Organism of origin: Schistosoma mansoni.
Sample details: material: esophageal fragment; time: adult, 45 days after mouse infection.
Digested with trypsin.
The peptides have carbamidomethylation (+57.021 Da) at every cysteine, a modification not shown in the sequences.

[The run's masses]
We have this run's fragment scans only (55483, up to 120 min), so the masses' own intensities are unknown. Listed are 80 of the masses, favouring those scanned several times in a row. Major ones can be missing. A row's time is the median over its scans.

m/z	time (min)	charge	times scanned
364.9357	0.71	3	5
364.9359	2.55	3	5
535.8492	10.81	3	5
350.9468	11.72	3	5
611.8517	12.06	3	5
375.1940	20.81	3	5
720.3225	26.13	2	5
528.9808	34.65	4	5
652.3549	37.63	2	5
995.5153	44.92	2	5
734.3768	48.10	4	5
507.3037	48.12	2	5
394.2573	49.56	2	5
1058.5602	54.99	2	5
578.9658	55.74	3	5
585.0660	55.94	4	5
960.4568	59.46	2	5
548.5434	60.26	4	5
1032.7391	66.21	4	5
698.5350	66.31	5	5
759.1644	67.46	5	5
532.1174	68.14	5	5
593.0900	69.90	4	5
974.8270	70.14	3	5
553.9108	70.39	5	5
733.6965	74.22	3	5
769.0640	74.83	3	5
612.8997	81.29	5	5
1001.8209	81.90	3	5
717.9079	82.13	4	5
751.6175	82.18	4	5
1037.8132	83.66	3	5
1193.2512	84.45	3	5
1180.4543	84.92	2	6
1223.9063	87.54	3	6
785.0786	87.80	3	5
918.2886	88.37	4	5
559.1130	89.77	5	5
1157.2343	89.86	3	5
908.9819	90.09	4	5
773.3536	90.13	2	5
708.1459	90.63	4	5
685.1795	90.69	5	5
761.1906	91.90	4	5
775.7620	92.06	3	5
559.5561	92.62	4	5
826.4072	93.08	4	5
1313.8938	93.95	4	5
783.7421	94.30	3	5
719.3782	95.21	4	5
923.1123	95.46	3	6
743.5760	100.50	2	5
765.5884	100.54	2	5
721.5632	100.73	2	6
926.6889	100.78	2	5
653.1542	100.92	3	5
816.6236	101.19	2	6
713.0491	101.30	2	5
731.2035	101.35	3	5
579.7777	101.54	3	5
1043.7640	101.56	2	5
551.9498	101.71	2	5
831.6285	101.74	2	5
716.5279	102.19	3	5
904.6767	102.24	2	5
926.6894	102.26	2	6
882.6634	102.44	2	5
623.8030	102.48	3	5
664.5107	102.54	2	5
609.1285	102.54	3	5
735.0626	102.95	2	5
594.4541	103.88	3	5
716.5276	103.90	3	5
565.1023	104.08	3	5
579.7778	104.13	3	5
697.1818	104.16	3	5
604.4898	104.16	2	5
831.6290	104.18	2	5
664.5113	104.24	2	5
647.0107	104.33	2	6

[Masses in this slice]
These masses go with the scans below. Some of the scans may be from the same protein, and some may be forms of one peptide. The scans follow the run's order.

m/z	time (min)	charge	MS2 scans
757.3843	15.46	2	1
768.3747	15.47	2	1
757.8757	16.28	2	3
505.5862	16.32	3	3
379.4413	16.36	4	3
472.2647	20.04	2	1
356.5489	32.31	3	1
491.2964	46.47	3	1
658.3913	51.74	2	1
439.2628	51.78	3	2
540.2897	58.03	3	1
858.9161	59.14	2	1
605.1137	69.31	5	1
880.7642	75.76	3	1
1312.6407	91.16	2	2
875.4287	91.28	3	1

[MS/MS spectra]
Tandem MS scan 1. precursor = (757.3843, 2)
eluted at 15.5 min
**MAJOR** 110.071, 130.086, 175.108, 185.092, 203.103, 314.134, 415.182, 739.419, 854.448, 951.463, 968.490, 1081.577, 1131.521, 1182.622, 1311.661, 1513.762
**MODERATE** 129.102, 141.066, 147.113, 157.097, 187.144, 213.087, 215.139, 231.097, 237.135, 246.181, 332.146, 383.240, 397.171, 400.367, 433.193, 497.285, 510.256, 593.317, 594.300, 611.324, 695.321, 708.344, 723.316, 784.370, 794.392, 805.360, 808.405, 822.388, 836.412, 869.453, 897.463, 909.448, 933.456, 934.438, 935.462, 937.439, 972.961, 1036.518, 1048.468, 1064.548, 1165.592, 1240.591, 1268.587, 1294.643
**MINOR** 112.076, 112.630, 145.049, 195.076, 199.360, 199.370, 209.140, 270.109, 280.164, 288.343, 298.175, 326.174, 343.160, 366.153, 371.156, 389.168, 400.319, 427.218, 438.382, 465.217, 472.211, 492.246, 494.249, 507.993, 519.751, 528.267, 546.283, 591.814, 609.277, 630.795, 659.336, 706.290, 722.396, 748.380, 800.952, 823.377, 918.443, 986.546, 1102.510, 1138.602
First choice: TTETLNDKNNHVK 99%
Ion assignments:
110.071  H immonium
129.102  y1-H2O
130.086  y1-NH3
147.113  y1
175.108  a2
185.092  b2-H2O
187.144  internal-TL-CO
203.103  b2
209.140  internal-HV-CO
213.087  internal-TE-H2O
215.139  internal-TL
231.097  internal-TE
237.135  internal-HV
246.181  y2
314.134  b3-H2O
332.146  b3
343.160  internal-LND
366.153  internal-NNH
383.240  y3
415.182  b4-H2O
433.193  b4
465.217  internal-NNHV
472.211  internal-NDKN
494.249  internal-KNNH
497.285  y4
528.267  b5-H2O
591.814  y10^2
594.300  y5-NH3
611.324  y5
722.396  y6-NH3
739.419  y6
748.380  precursor-H2O^2
854.448  y7
951.463  y8-NH3
968.490  y8
1064.548  y9-NH3
1081.577  y9
1131.521  b10
1165.592  y10-NH3
1182.622  y10
1240.591  a11
1268.587  b11
1294.643  y11-NH3
1311.661  y11
1513.762  precursor

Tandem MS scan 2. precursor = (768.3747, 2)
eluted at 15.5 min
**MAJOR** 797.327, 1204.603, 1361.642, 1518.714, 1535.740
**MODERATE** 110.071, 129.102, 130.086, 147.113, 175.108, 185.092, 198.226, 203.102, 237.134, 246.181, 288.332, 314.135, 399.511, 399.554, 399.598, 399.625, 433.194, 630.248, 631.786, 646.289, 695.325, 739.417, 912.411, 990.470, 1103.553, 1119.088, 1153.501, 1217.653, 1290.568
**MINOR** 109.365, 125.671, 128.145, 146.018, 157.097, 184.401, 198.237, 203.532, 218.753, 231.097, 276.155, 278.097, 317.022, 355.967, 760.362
Relative to scan 1, this peptide measures about 21.98 Da heavier. Recurring here: that scan's b2, b4, y1, y2 and y6. Shifted by that mass: scan 1's b10 to 1153.501, b11 to 1290.568, y8 to 990.470, y9 to 1103.553, y10 to 1204.603.
First choice: TTETLNDKNNHVK with a sodium ion in place of a proton (+21.982 Da); the site is not settled 90%
Ion assignments:
110.071  H immonium
129.102  y1-H2O
130.086  y1-NH3
147.113  y1
175.108  a2
185.092  b2-H2O
203.102  b2
231.097  internal-TE
237.134  internal-HV
246.181  y2
314.135  b3-H2O
433.194  b4
695.325  b12^2
739.417  y6
797.327  b7
990.470  y8
1103.553  y9
1153.501  b10
1204.603  y10
1290.568  b11
1535.740  precursor

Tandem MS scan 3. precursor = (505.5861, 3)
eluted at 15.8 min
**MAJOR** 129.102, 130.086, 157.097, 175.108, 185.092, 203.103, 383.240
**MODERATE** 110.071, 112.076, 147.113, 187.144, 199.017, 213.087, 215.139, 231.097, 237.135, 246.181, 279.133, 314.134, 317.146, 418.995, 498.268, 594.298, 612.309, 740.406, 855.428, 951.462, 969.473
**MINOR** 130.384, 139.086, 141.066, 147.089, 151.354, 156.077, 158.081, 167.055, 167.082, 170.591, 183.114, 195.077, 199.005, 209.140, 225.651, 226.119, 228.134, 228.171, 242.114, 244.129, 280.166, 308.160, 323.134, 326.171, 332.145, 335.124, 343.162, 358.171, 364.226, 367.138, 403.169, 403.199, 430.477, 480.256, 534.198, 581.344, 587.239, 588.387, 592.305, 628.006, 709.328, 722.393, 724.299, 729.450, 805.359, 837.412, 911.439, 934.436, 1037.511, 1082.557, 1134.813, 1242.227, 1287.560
Against scan 1, this peptide measures about 0.98 Da heavier. The peaks in common include that scan's b2, b3, y1, y2 and y3. Shifted by that mass: scan 1's y4 to 498.268, y5 to 612.309, y6 to 740.406, y7 to 855.428, y8 to 969.473.
First choice: TTETLNDKNN(+0.98)HVK 95%
Ion assignments:
110.071  H immonium
129.102  y1-H2O
130.086  y1-NH3
147.113  y1
175.108  a2
185.092  b2-H2O
187.144  internal-TL-CO
203.103  b2
209.140  internal-HV-CO
213.087  internal-TE-H2O
215.139  internal-TL
228.134  internal-LN
228.171  y2-H2O
231.097  internal-TE
237.135  internal-HV
244.129  internal-DK
246.181  y2
314.134  b3-H2O
332.145  b3
343.162  internal-LND
358.171  internal-NDK
367.138  internal-NN(+0.98)H
383.240  y3
480.256  y4-H2O
498.268  y4
592.305  y10^2
612.309  y5
740.406  y6
855.428  y7
951.462  y8-H2O
969.473  y8
1082.557  y9

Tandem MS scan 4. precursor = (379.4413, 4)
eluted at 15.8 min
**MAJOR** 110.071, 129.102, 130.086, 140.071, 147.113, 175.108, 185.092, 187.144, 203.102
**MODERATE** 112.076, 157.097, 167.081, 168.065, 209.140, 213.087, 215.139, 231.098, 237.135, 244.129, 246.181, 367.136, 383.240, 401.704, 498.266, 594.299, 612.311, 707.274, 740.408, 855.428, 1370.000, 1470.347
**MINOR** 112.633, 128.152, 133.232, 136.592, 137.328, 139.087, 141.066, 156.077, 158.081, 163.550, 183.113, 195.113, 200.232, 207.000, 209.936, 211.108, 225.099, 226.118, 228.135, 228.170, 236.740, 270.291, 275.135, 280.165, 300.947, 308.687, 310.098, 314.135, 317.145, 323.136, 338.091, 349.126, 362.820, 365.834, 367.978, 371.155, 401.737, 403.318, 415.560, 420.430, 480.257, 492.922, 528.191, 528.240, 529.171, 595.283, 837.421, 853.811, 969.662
Same neutral mass as scan 3, at another charge and at about the same time. Recurring here: scan 3's b2, y1, y2, y3, y4, y5, y6 and y7.
First choice: TTETLNDKNN(+0.98)HVK 95%; or TTETLNDKN(+0.98)NHVK 5%
Ion assignments under the best match:
110.071  H immonium
129.102  y1-H2O
130.086  y1-NH3
147.113  y1
175.108  a2
185.092  b2-H2O
187.144  internal-TL-CO
203.102  b2
209.140  internal-HV-CO
213.087  internal-TE-H2O
215.139  internal-TL
228.135  internal-LN
228.170  y2-H2O
231.098  internal-TE
237.135  internal-HV
244.129  internal-DK
246.181  y2
314.135  b3-H2O
367.136  internal-NN(+0.98)H
383.240  y3
480.257  y4-H2O
498.266  y4
595.283  y5-NH3
612.311  y5
740.408  y6
837.421  y7-H2O
855.428  y7

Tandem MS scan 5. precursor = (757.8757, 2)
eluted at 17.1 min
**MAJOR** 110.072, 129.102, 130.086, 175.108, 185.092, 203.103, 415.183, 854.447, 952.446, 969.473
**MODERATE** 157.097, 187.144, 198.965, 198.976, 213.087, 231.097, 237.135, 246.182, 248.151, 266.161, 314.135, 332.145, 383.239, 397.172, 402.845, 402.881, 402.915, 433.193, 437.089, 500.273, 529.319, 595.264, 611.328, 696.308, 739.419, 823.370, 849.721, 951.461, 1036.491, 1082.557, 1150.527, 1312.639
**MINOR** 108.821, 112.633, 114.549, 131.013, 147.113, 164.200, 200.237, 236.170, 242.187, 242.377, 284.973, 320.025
The same neutral mass as scan 3, at another charge. A modification may sit on another residue here, which would move the fragments between the two sites. Shared peaks include that scan's b2, b3, y1, y2, y3, y8 and y9.
First choice: TTETLN(+0.98)DKNNHVK 99%
Ion assignments:
110.072  H immonium
129.102  y1-H2O
130.086  y1-NH3
147.113  y1
175.108  a2
185.092  b2-H2O
203.103  b2
213.087  internal-TE-H2O
231.097  internal-TE
237.135  internal-HV
246.182  y2
314.135  b3-H2O
332.145  b3
383.239  y3
415.183  b4-H2O
433.193  b4
611.328  y5
739.419  y6
854.447  y7
951.461  y8-H2O
952.446  y8-NH3
969.473  y8
1082.557  y9
1312.639  y11

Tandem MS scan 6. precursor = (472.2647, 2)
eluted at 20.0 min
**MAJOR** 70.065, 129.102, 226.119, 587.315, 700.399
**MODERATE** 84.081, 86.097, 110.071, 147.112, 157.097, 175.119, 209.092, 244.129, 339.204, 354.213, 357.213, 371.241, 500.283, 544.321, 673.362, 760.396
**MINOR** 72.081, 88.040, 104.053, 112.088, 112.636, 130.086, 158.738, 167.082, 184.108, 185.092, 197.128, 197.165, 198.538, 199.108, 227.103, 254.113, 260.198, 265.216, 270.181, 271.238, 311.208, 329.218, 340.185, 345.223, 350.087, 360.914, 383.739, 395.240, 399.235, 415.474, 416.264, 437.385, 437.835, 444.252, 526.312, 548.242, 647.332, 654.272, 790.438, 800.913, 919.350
First choice: DKISEPVR 99%
Ion assignments:
70.065  P immonium
72.081  V immonium
84.081  K-NH3 immonium
86.097  L/I immonium
88.040  a1
112.088  R-NH3 immonium
175.119  y1
197.128  internal-PV
226.119  b2-H2O
227.103  b2-NH3
244.129  b2
329.218  a3
339.204  b3-H2O
340.185  b3-NH3
354.213  y3-NH3
357.213  b3
371.241  y3
500.283  y4
587.315  y5
700.399  y6

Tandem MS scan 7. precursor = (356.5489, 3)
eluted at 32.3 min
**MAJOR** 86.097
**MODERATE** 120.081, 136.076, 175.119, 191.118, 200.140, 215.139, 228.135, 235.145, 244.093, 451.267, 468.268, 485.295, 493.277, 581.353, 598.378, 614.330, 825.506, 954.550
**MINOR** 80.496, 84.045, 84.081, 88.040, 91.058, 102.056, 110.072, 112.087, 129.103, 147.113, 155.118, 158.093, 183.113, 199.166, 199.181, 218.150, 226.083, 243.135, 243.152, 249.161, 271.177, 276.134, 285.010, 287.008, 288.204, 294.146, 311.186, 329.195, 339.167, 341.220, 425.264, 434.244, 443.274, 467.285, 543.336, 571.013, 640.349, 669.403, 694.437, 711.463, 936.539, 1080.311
First choice: IENLLPGRR 99%
Ion assignments:
84.045  E-H2O immonium
86.097  L/I immonium
102.056  E immonium
112.087  R-NH3 immonium
158.093  y1-NH3
175.119  y1
200.140  internal-NL-CO
215.139  a2
226.083  internal-EN-H2O
228.135  internal-NL
243.135  b2
243.152  y4^2
244.093  internal-EN
339.167  b3-H2O
341.220  internal-NLL
467.285  y4-H2O
468.268  y4-NH3
485.295  y4
581.353  y5-NH3
598.378  y5
694.437  y6-NH3
711.463  y6
825.506  y7
936.539  y8-H2O
954.550  y8

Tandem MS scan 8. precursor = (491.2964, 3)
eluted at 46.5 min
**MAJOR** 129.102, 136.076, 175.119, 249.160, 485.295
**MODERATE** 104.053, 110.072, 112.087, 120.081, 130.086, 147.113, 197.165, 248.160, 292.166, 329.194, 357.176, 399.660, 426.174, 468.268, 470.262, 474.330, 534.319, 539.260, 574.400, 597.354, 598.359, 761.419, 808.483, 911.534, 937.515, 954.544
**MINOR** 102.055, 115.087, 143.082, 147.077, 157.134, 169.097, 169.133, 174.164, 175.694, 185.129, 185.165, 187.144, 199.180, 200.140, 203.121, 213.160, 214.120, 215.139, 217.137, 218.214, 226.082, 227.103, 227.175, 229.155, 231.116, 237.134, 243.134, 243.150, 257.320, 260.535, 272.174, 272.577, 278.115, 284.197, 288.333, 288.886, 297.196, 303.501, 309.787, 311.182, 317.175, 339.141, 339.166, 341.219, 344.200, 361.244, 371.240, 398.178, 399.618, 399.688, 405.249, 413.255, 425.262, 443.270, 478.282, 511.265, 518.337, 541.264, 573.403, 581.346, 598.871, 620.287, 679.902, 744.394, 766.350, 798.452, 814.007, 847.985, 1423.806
Relative to scan 7, the neutral mass is about 404.24 Da heavier. Shared peaks include scan 7's y1, y4, y4^2 and y8.
First choice: LYKIENLLPGRR 99%
Ion assignments:
102.055  E immonium
112.087  R-NH3 immonium
136.076  Y immonium
175.119  y1
199.180  internal-LL-CO
215.139  internal-IE-CO
227.175  internal-LL
243.134  internal-IE
243.150  y4^2
249.160  a2
292.166  internal-YK
311.182  internal-PGR
339.166  internal-IEN-H2O
341.219  internal-NLL
357.176  internal-IEN
405.249  b3
413.255  y7^2
468.268  y4-NH3
470.262  internal-IENL
485.295  y4
518.337  b4
534.319  y9^2
581.346  y5-NH3
598.359  y10^2
679.902  y11^2
744.394  b6-NH3
761.419  b6
808.483  y7-NH3
937.515  y8-NH3
954.544  y8
Likely interfering peptide: SSNHLPEMVLITK (3+), giving y1 147.113, y2 248.160, y3 361.244, b4 426.174, y4 474.330, b5 539.260

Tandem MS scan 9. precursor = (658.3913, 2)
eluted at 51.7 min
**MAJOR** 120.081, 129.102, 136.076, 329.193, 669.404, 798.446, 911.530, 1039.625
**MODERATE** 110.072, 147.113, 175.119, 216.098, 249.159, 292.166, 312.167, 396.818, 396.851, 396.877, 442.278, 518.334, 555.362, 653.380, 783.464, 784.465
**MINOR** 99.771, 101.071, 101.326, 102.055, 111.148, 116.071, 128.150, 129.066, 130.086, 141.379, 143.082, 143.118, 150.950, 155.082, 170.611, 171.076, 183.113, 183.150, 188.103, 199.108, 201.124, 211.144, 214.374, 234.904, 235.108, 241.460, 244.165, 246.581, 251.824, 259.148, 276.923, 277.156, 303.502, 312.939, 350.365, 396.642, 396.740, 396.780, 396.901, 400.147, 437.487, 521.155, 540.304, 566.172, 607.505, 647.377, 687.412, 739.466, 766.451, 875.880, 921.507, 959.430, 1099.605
Relative to scan 8, this peptide measures about 156.10 Da lighter. Recurring here: scan 8's b4 and y1. Shifted by that mass: that scan's y4 to 329.193 (y3 here), y8 to 798.446 (y7 here).
First choice: LYKIENLLPGR 99%
Ion assignments:
102.055  E immonium
136.076  Y immonium
155.082  internal-PG
175.119  y1
183.150  internal-LP-CO
211.144  internal-LP
249.159  a2
277.156  b2
292.166  internal-YK
312.167  y3-NH3
329.193  y3
442.278  y4
518.334  b4
555.362  y5
647.377  b5
669.404  y6
798.446  y7
911.530  y8
1039.625  y9

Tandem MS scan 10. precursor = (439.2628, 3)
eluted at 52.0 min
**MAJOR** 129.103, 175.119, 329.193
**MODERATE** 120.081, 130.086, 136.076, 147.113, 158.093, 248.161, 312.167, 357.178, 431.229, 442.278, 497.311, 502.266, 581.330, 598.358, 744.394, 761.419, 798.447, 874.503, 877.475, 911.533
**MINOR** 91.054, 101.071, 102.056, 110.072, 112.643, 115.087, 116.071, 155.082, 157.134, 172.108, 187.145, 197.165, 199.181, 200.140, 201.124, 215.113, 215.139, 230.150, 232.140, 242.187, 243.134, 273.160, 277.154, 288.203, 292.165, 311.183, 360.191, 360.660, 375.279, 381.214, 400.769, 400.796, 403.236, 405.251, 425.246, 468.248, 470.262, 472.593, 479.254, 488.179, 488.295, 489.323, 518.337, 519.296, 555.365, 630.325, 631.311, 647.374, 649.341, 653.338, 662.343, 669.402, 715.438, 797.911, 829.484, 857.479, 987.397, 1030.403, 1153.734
The same neutral mass as scan 9, in a different charge state and at about the same time. Recurring here: scan 9's b5, y1, y3, y4, y5, y6, y7 and y8.
First choice: LYKIENLLPGR 99%
Ion assignments:
102.056  E immonium
136.076  Y immonium
155.082  internal-PG
158.093  y1-NH3
175.119  y1
215.113  y2-NH3
215.139  internal-IE-CO
232.140  y2
242.187  internal-KI
243.134  internal-IE
277.154  b2
292.165  internal-YK
311.183  y3-H2O
312.167  y3-NH3
329.193  y3
357.178  internal-IEN
381.214  b6^2
405.251  b3
425.246  y4-NH3
442.278  y4
470.262  internal-IENL
518.337  b4
555.365  y5
647.374  b5
669.402  y6
744.394  b6-NH3
761.419  b6
798.447  y7
857.479  b7-NH3
874.503  b7
911.533  y8

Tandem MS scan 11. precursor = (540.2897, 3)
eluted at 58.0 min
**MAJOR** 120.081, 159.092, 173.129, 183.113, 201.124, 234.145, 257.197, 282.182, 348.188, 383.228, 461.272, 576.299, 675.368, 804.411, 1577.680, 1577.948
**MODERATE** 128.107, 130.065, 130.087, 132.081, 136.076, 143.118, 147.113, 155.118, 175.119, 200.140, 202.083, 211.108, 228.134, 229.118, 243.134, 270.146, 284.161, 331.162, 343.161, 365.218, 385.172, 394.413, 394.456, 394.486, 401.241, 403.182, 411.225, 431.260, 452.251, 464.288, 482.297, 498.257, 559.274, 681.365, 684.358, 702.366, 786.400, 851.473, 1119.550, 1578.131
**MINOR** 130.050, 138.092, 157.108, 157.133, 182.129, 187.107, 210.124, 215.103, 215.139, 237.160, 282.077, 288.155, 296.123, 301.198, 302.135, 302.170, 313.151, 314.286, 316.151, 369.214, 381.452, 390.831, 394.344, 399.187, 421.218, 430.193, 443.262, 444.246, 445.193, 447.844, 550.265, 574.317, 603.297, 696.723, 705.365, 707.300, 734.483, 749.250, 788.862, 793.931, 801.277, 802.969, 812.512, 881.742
First choice: VTVTVSDLEVDINSK 99%
Ion assignments:
130.087  y1-NH3
147.113  y1
173.129  a2
183.113  b2-H2O
187.107  internal-VS
200.140  internal-IN-CO
201.124  b2
202.083  internal-NS
215.103  internal-VD
215.139  internal-LE-CO
228.134  internal-IN
229.118  internal-DL
234.145  y2
243.134  internal-LE
270.146  internal-TVS-H2O
282.182  b3-H2O
284.161  internal-TVT-H2O
288.155  internal-TVS
302.135  internal-VSD
302.170  internal-TVT
316.151  internal-SDL
331.162  y3-NH3
343.161  internal-DIN
348.188  y3
383.228  b4-H2O
401.241  b4
403.182  internal-TVSD
430.193  internal-DINS
443.262  y4-H2O
444.246  y4-NH3
445.193  internal-SDLE
461.272  y4
482.297  b5-H2O
559.274  y5-NH3
576.299  y5
675.368  y6
684.358  b7-H2O
702.366  b7
786.400  y7-H2O
804.411  y7
1119.550  y10

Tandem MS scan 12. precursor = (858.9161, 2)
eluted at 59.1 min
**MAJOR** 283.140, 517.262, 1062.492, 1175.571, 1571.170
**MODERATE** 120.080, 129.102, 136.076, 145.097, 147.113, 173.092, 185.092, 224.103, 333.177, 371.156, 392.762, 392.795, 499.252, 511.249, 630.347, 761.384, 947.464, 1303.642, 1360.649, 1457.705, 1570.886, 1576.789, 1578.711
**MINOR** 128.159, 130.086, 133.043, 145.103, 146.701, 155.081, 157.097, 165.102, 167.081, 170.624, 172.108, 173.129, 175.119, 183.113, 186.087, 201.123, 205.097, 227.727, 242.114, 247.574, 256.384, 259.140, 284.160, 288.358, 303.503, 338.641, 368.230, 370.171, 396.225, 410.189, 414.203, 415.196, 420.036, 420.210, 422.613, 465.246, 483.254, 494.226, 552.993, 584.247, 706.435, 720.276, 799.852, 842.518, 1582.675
First choice: TASPGQLDWMLPSGEK 99%
Ion assignments:
129.102  y1-H2O
130.086  y1-NH3
145.097  a2
147.113  y1
155.081  b2-H2O
157.097  internal-SP-CO
167.081  internal-SP-H2O
173.092  b2
185.092  internal-SP
186.087  internal-GQ
242.114  b3-H2O
283.140  internal-PGQ
333.177  y3
370.171  internal-SPGQ
371.156  internal-PSGE
396.225  internal-PGQL
414.203  b5
415.196  internal-LDW
420.210  y4
499.252  y5-H2O
511.249  internal-PGQLD
517.262  y5
630.347  y6
761.384  y7
947.464  y8
1062.492  y9
1175.571  y10
1303.642  y11
1360.649  y12
1457.705  y13

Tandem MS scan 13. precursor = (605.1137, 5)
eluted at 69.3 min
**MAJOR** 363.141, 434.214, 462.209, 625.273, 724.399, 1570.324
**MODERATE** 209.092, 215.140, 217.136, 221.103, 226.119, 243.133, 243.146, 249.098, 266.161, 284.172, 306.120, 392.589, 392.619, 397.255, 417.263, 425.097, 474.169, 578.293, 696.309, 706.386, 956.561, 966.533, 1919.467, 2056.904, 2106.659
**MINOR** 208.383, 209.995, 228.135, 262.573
First choice: (-17.03)-QHGGVYACFIRPSILELMNKPTELHK 90%
Ion assignments:
215.140  internal-LE-CO
221.103  a2
243.133  internal-LE
243.146  internal-NK
249.098  b2
266.161  y2-H2O
284.172  y2
306.120  b3
363.141  b4
397.255  y3
417.263  internal-FIR
434.214  a5
462.209  b5
578.293  internal-PTELH
625.273  b6
696.309  b7
706.386  y6-H2O
724.399  y6
966.533  y8

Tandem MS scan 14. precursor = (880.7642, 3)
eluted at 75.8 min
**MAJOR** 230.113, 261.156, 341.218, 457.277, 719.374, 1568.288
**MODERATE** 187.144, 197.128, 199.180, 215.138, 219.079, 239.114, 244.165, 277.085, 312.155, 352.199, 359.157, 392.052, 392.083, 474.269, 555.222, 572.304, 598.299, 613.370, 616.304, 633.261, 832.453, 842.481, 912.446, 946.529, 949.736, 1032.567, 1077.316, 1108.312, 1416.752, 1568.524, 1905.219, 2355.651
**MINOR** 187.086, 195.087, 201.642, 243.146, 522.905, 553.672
First choice: TQEAQSGPLWYAM(+15.99)ESLIFDPVNK 90%
Ion assignments:
230.113  b2
243.146  y2-H2O
261.156  y2
312.155  internal-DPV
359.157  b3
457.277  y4
572.304  y5
719.374  y6
832.453  y7
912.446  b9
1032.567  y9

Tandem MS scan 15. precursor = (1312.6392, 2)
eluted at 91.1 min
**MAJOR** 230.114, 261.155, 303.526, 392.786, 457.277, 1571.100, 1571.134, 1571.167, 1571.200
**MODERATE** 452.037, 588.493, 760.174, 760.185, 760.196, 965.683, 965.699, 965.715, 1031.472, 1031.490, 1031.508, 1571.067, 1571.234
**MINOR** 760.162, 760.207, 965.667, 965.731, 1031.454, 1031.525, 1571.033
Compared with scan 14, the neutral mass is about 16.01 Da lighter. Shared peaks include scan 14's b2, y2 and y4.
First choice: TQEAQSGPLWYAMESLIFDPVNK 60%
Ion assignments:
230.114  b2
261.155  y2
457.277  y4

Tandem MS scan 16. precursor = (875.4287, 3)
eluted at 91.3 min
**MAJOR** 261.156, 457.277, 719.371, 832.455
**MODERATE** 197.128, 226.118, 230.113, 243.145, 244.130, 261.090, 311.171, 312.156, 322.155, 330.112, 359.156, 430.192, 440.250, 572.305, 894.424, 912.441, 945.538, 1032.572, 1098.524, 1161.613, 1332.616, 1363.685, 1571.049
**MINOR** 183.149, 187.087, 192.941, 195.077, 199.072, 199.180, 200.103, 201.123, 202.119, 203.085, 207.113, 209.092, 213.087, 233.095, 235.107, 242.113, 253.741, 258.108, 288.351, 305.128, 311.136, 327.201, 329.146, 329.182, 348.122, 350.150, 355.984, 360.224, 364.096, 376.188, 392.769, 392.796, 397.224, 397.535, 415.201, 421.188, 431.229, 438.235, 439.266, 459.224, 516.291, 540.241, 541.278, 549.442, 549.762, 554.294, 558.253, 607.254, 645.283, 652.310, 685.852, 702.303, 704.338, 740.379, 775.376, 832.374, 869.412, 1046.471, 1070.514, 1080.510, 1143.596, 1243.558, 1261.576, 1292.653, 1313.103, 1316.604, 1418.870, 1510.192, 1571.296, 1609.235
Relative to scan 14, this peptide measures about 16.01 Da lighter. Recurring here: that scan's b3, b9, y2, y4, y5, y6, y7 and y9.
First choice: TQEAQSGPLWYAMESLIFDPVNK 99%
Ion assignments:
197.128  internal-PV
200.103  internal-AQ
201.123  internal-SL
202.119  a2
203.085  internal-AM
207.113  internal-YA-CO
213.087  b2-NH3
230.113  b2
233.095  internal-ME-CO
235.107  internal-YA
242.113  internal-SGP
243.145  y2-H2O
244.130  y2-NH3
258.108  internal-QE
261.090  internal-ME
261.156  y2
311.136  internal-QEA-H2O
311.171  internal-PVN
312.156  internal-DPV
322.155  internal-WY-CO
329.146  internal-QEA
330.112  internal-MES-H2O
348.122  internal-MES
350.150  internal-WY
359.156  b3
360.224  y3
376.188  internal-IFD
397.224  internal-PLW
421.188  internal-WYA
430.192  b4
439.266  y4-H2O
440.250  y4-NH3
457.277  y4
459.224  internal-FDPV
540.241  b5-H2O
554.294  y5-H2O
558.253  b5
572.305  y5
645.283  b6
702.303  b7
719.371  y6
832.455  y7
894.424  b9-H2O
912.441  b9
945.538  y8
1032.572  y9
1080.510  b10-H2O
1098.524  b10
1143.596  y10-H2O
1161.613  y10
1261.576  b11
1292.653  y11
1332.616  b12
1363.685  y12

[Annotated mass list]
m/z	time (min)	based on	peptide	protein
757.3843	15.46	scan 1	TTETLNDKNNHVK	200-kDa GPI-anchored surface glycoprotein (A0A3Q0KCT5)
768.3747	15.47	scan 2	TTETLNDKNNHVK + a sodium ion in place of a proton (+21.982 Da) (site open)	200-kDa GPI-anchored surface glycoprotein (A0A3Q0KCT5)
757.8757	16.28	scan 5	TTETLN(+0.98)DKNNHVK	200-kDa GPI-anchored surface glycoprotein (A0A3Q0KCT5)
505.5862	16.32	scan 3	TTETLNDKNN(+0.98)HVK	200-kDa GPI-anchored surface glycoprotein (A0A3Q0KCT5)
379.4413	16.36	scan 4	TTETLNDKNN(+0.98)HVK (site uncertain)	200-kDa GPI-anchored surface glycoprotein (A0A3Q0KCT5)
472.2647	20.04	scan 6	DKISEPVR	200-kDa GPI-anchored surface glycoprotein (A0A3Q0KCT5)
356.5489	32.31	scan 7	IENLLPGRR	200-kDa GPI-anchored surface glycoprotein (A0A3Q0KCT5)
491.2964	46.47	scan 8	LYKIENLLPGRR	200-kDa GPI-anchored surface glycoprotein (A0A3Q0KCT5)
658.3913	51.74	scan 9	LYKIENLLPGR	200-kDa GPI-anchored surface glycoprotein (A0A3Q0KCT5)
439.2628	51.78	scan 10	LYKIENLLPGR	200-kDa GPI-anchored surface glycoprotein (A0A3Q0KCT5)
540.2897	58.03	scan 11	VTVTVSDLEVDINSK	200-kDa GPI-anchored surface glycoprotein (A0A3Q0KCT5)
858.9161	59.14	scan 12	TASPGQLDWMLPSGEK	200-kDa GPI-anchored surface glycoprotein (A0A3Q0KCT5)
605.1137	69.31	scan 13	(-17.03)-QHGGVYACFIRPSILELMNKPTELHK	200-kDa GPI-anchored surface glycoprotein (A0A3Q0KCT5)
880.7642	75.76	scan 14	TQEAQSGPLWYAM(+15.99)ESLIFDPVNK	200-kDa GPI-anchored surface glycoprotein (A0A3Q0KCT5)
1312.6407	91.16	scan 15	TQEAQSGPLWYAMESLIFDPVNK (uncertain)	200-kDa GPI-anchored surface glycoprotein (A0A3Q0KCT5), if the peptide is right
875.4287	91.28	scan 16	TQEAQSGPLWYAMESLIFDPVNK	200-kDa GPI-anchored surface glycoprotein (A0A3Q0KCT5)

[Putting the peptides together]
- Scans 1, 2, 3, 4, 5, 6, 7, 8, 9, 10, 11, 12, 13, 14 and 16: 9 peptides of 200-kDa GPI-anchored surface glycoprotein (A0A3Q0KCT5). These scans cover residues 1039-1063, 1078-1085, 1144-1207 and 1221-1236 of its 1679 residues. Scan 15 may belong here too.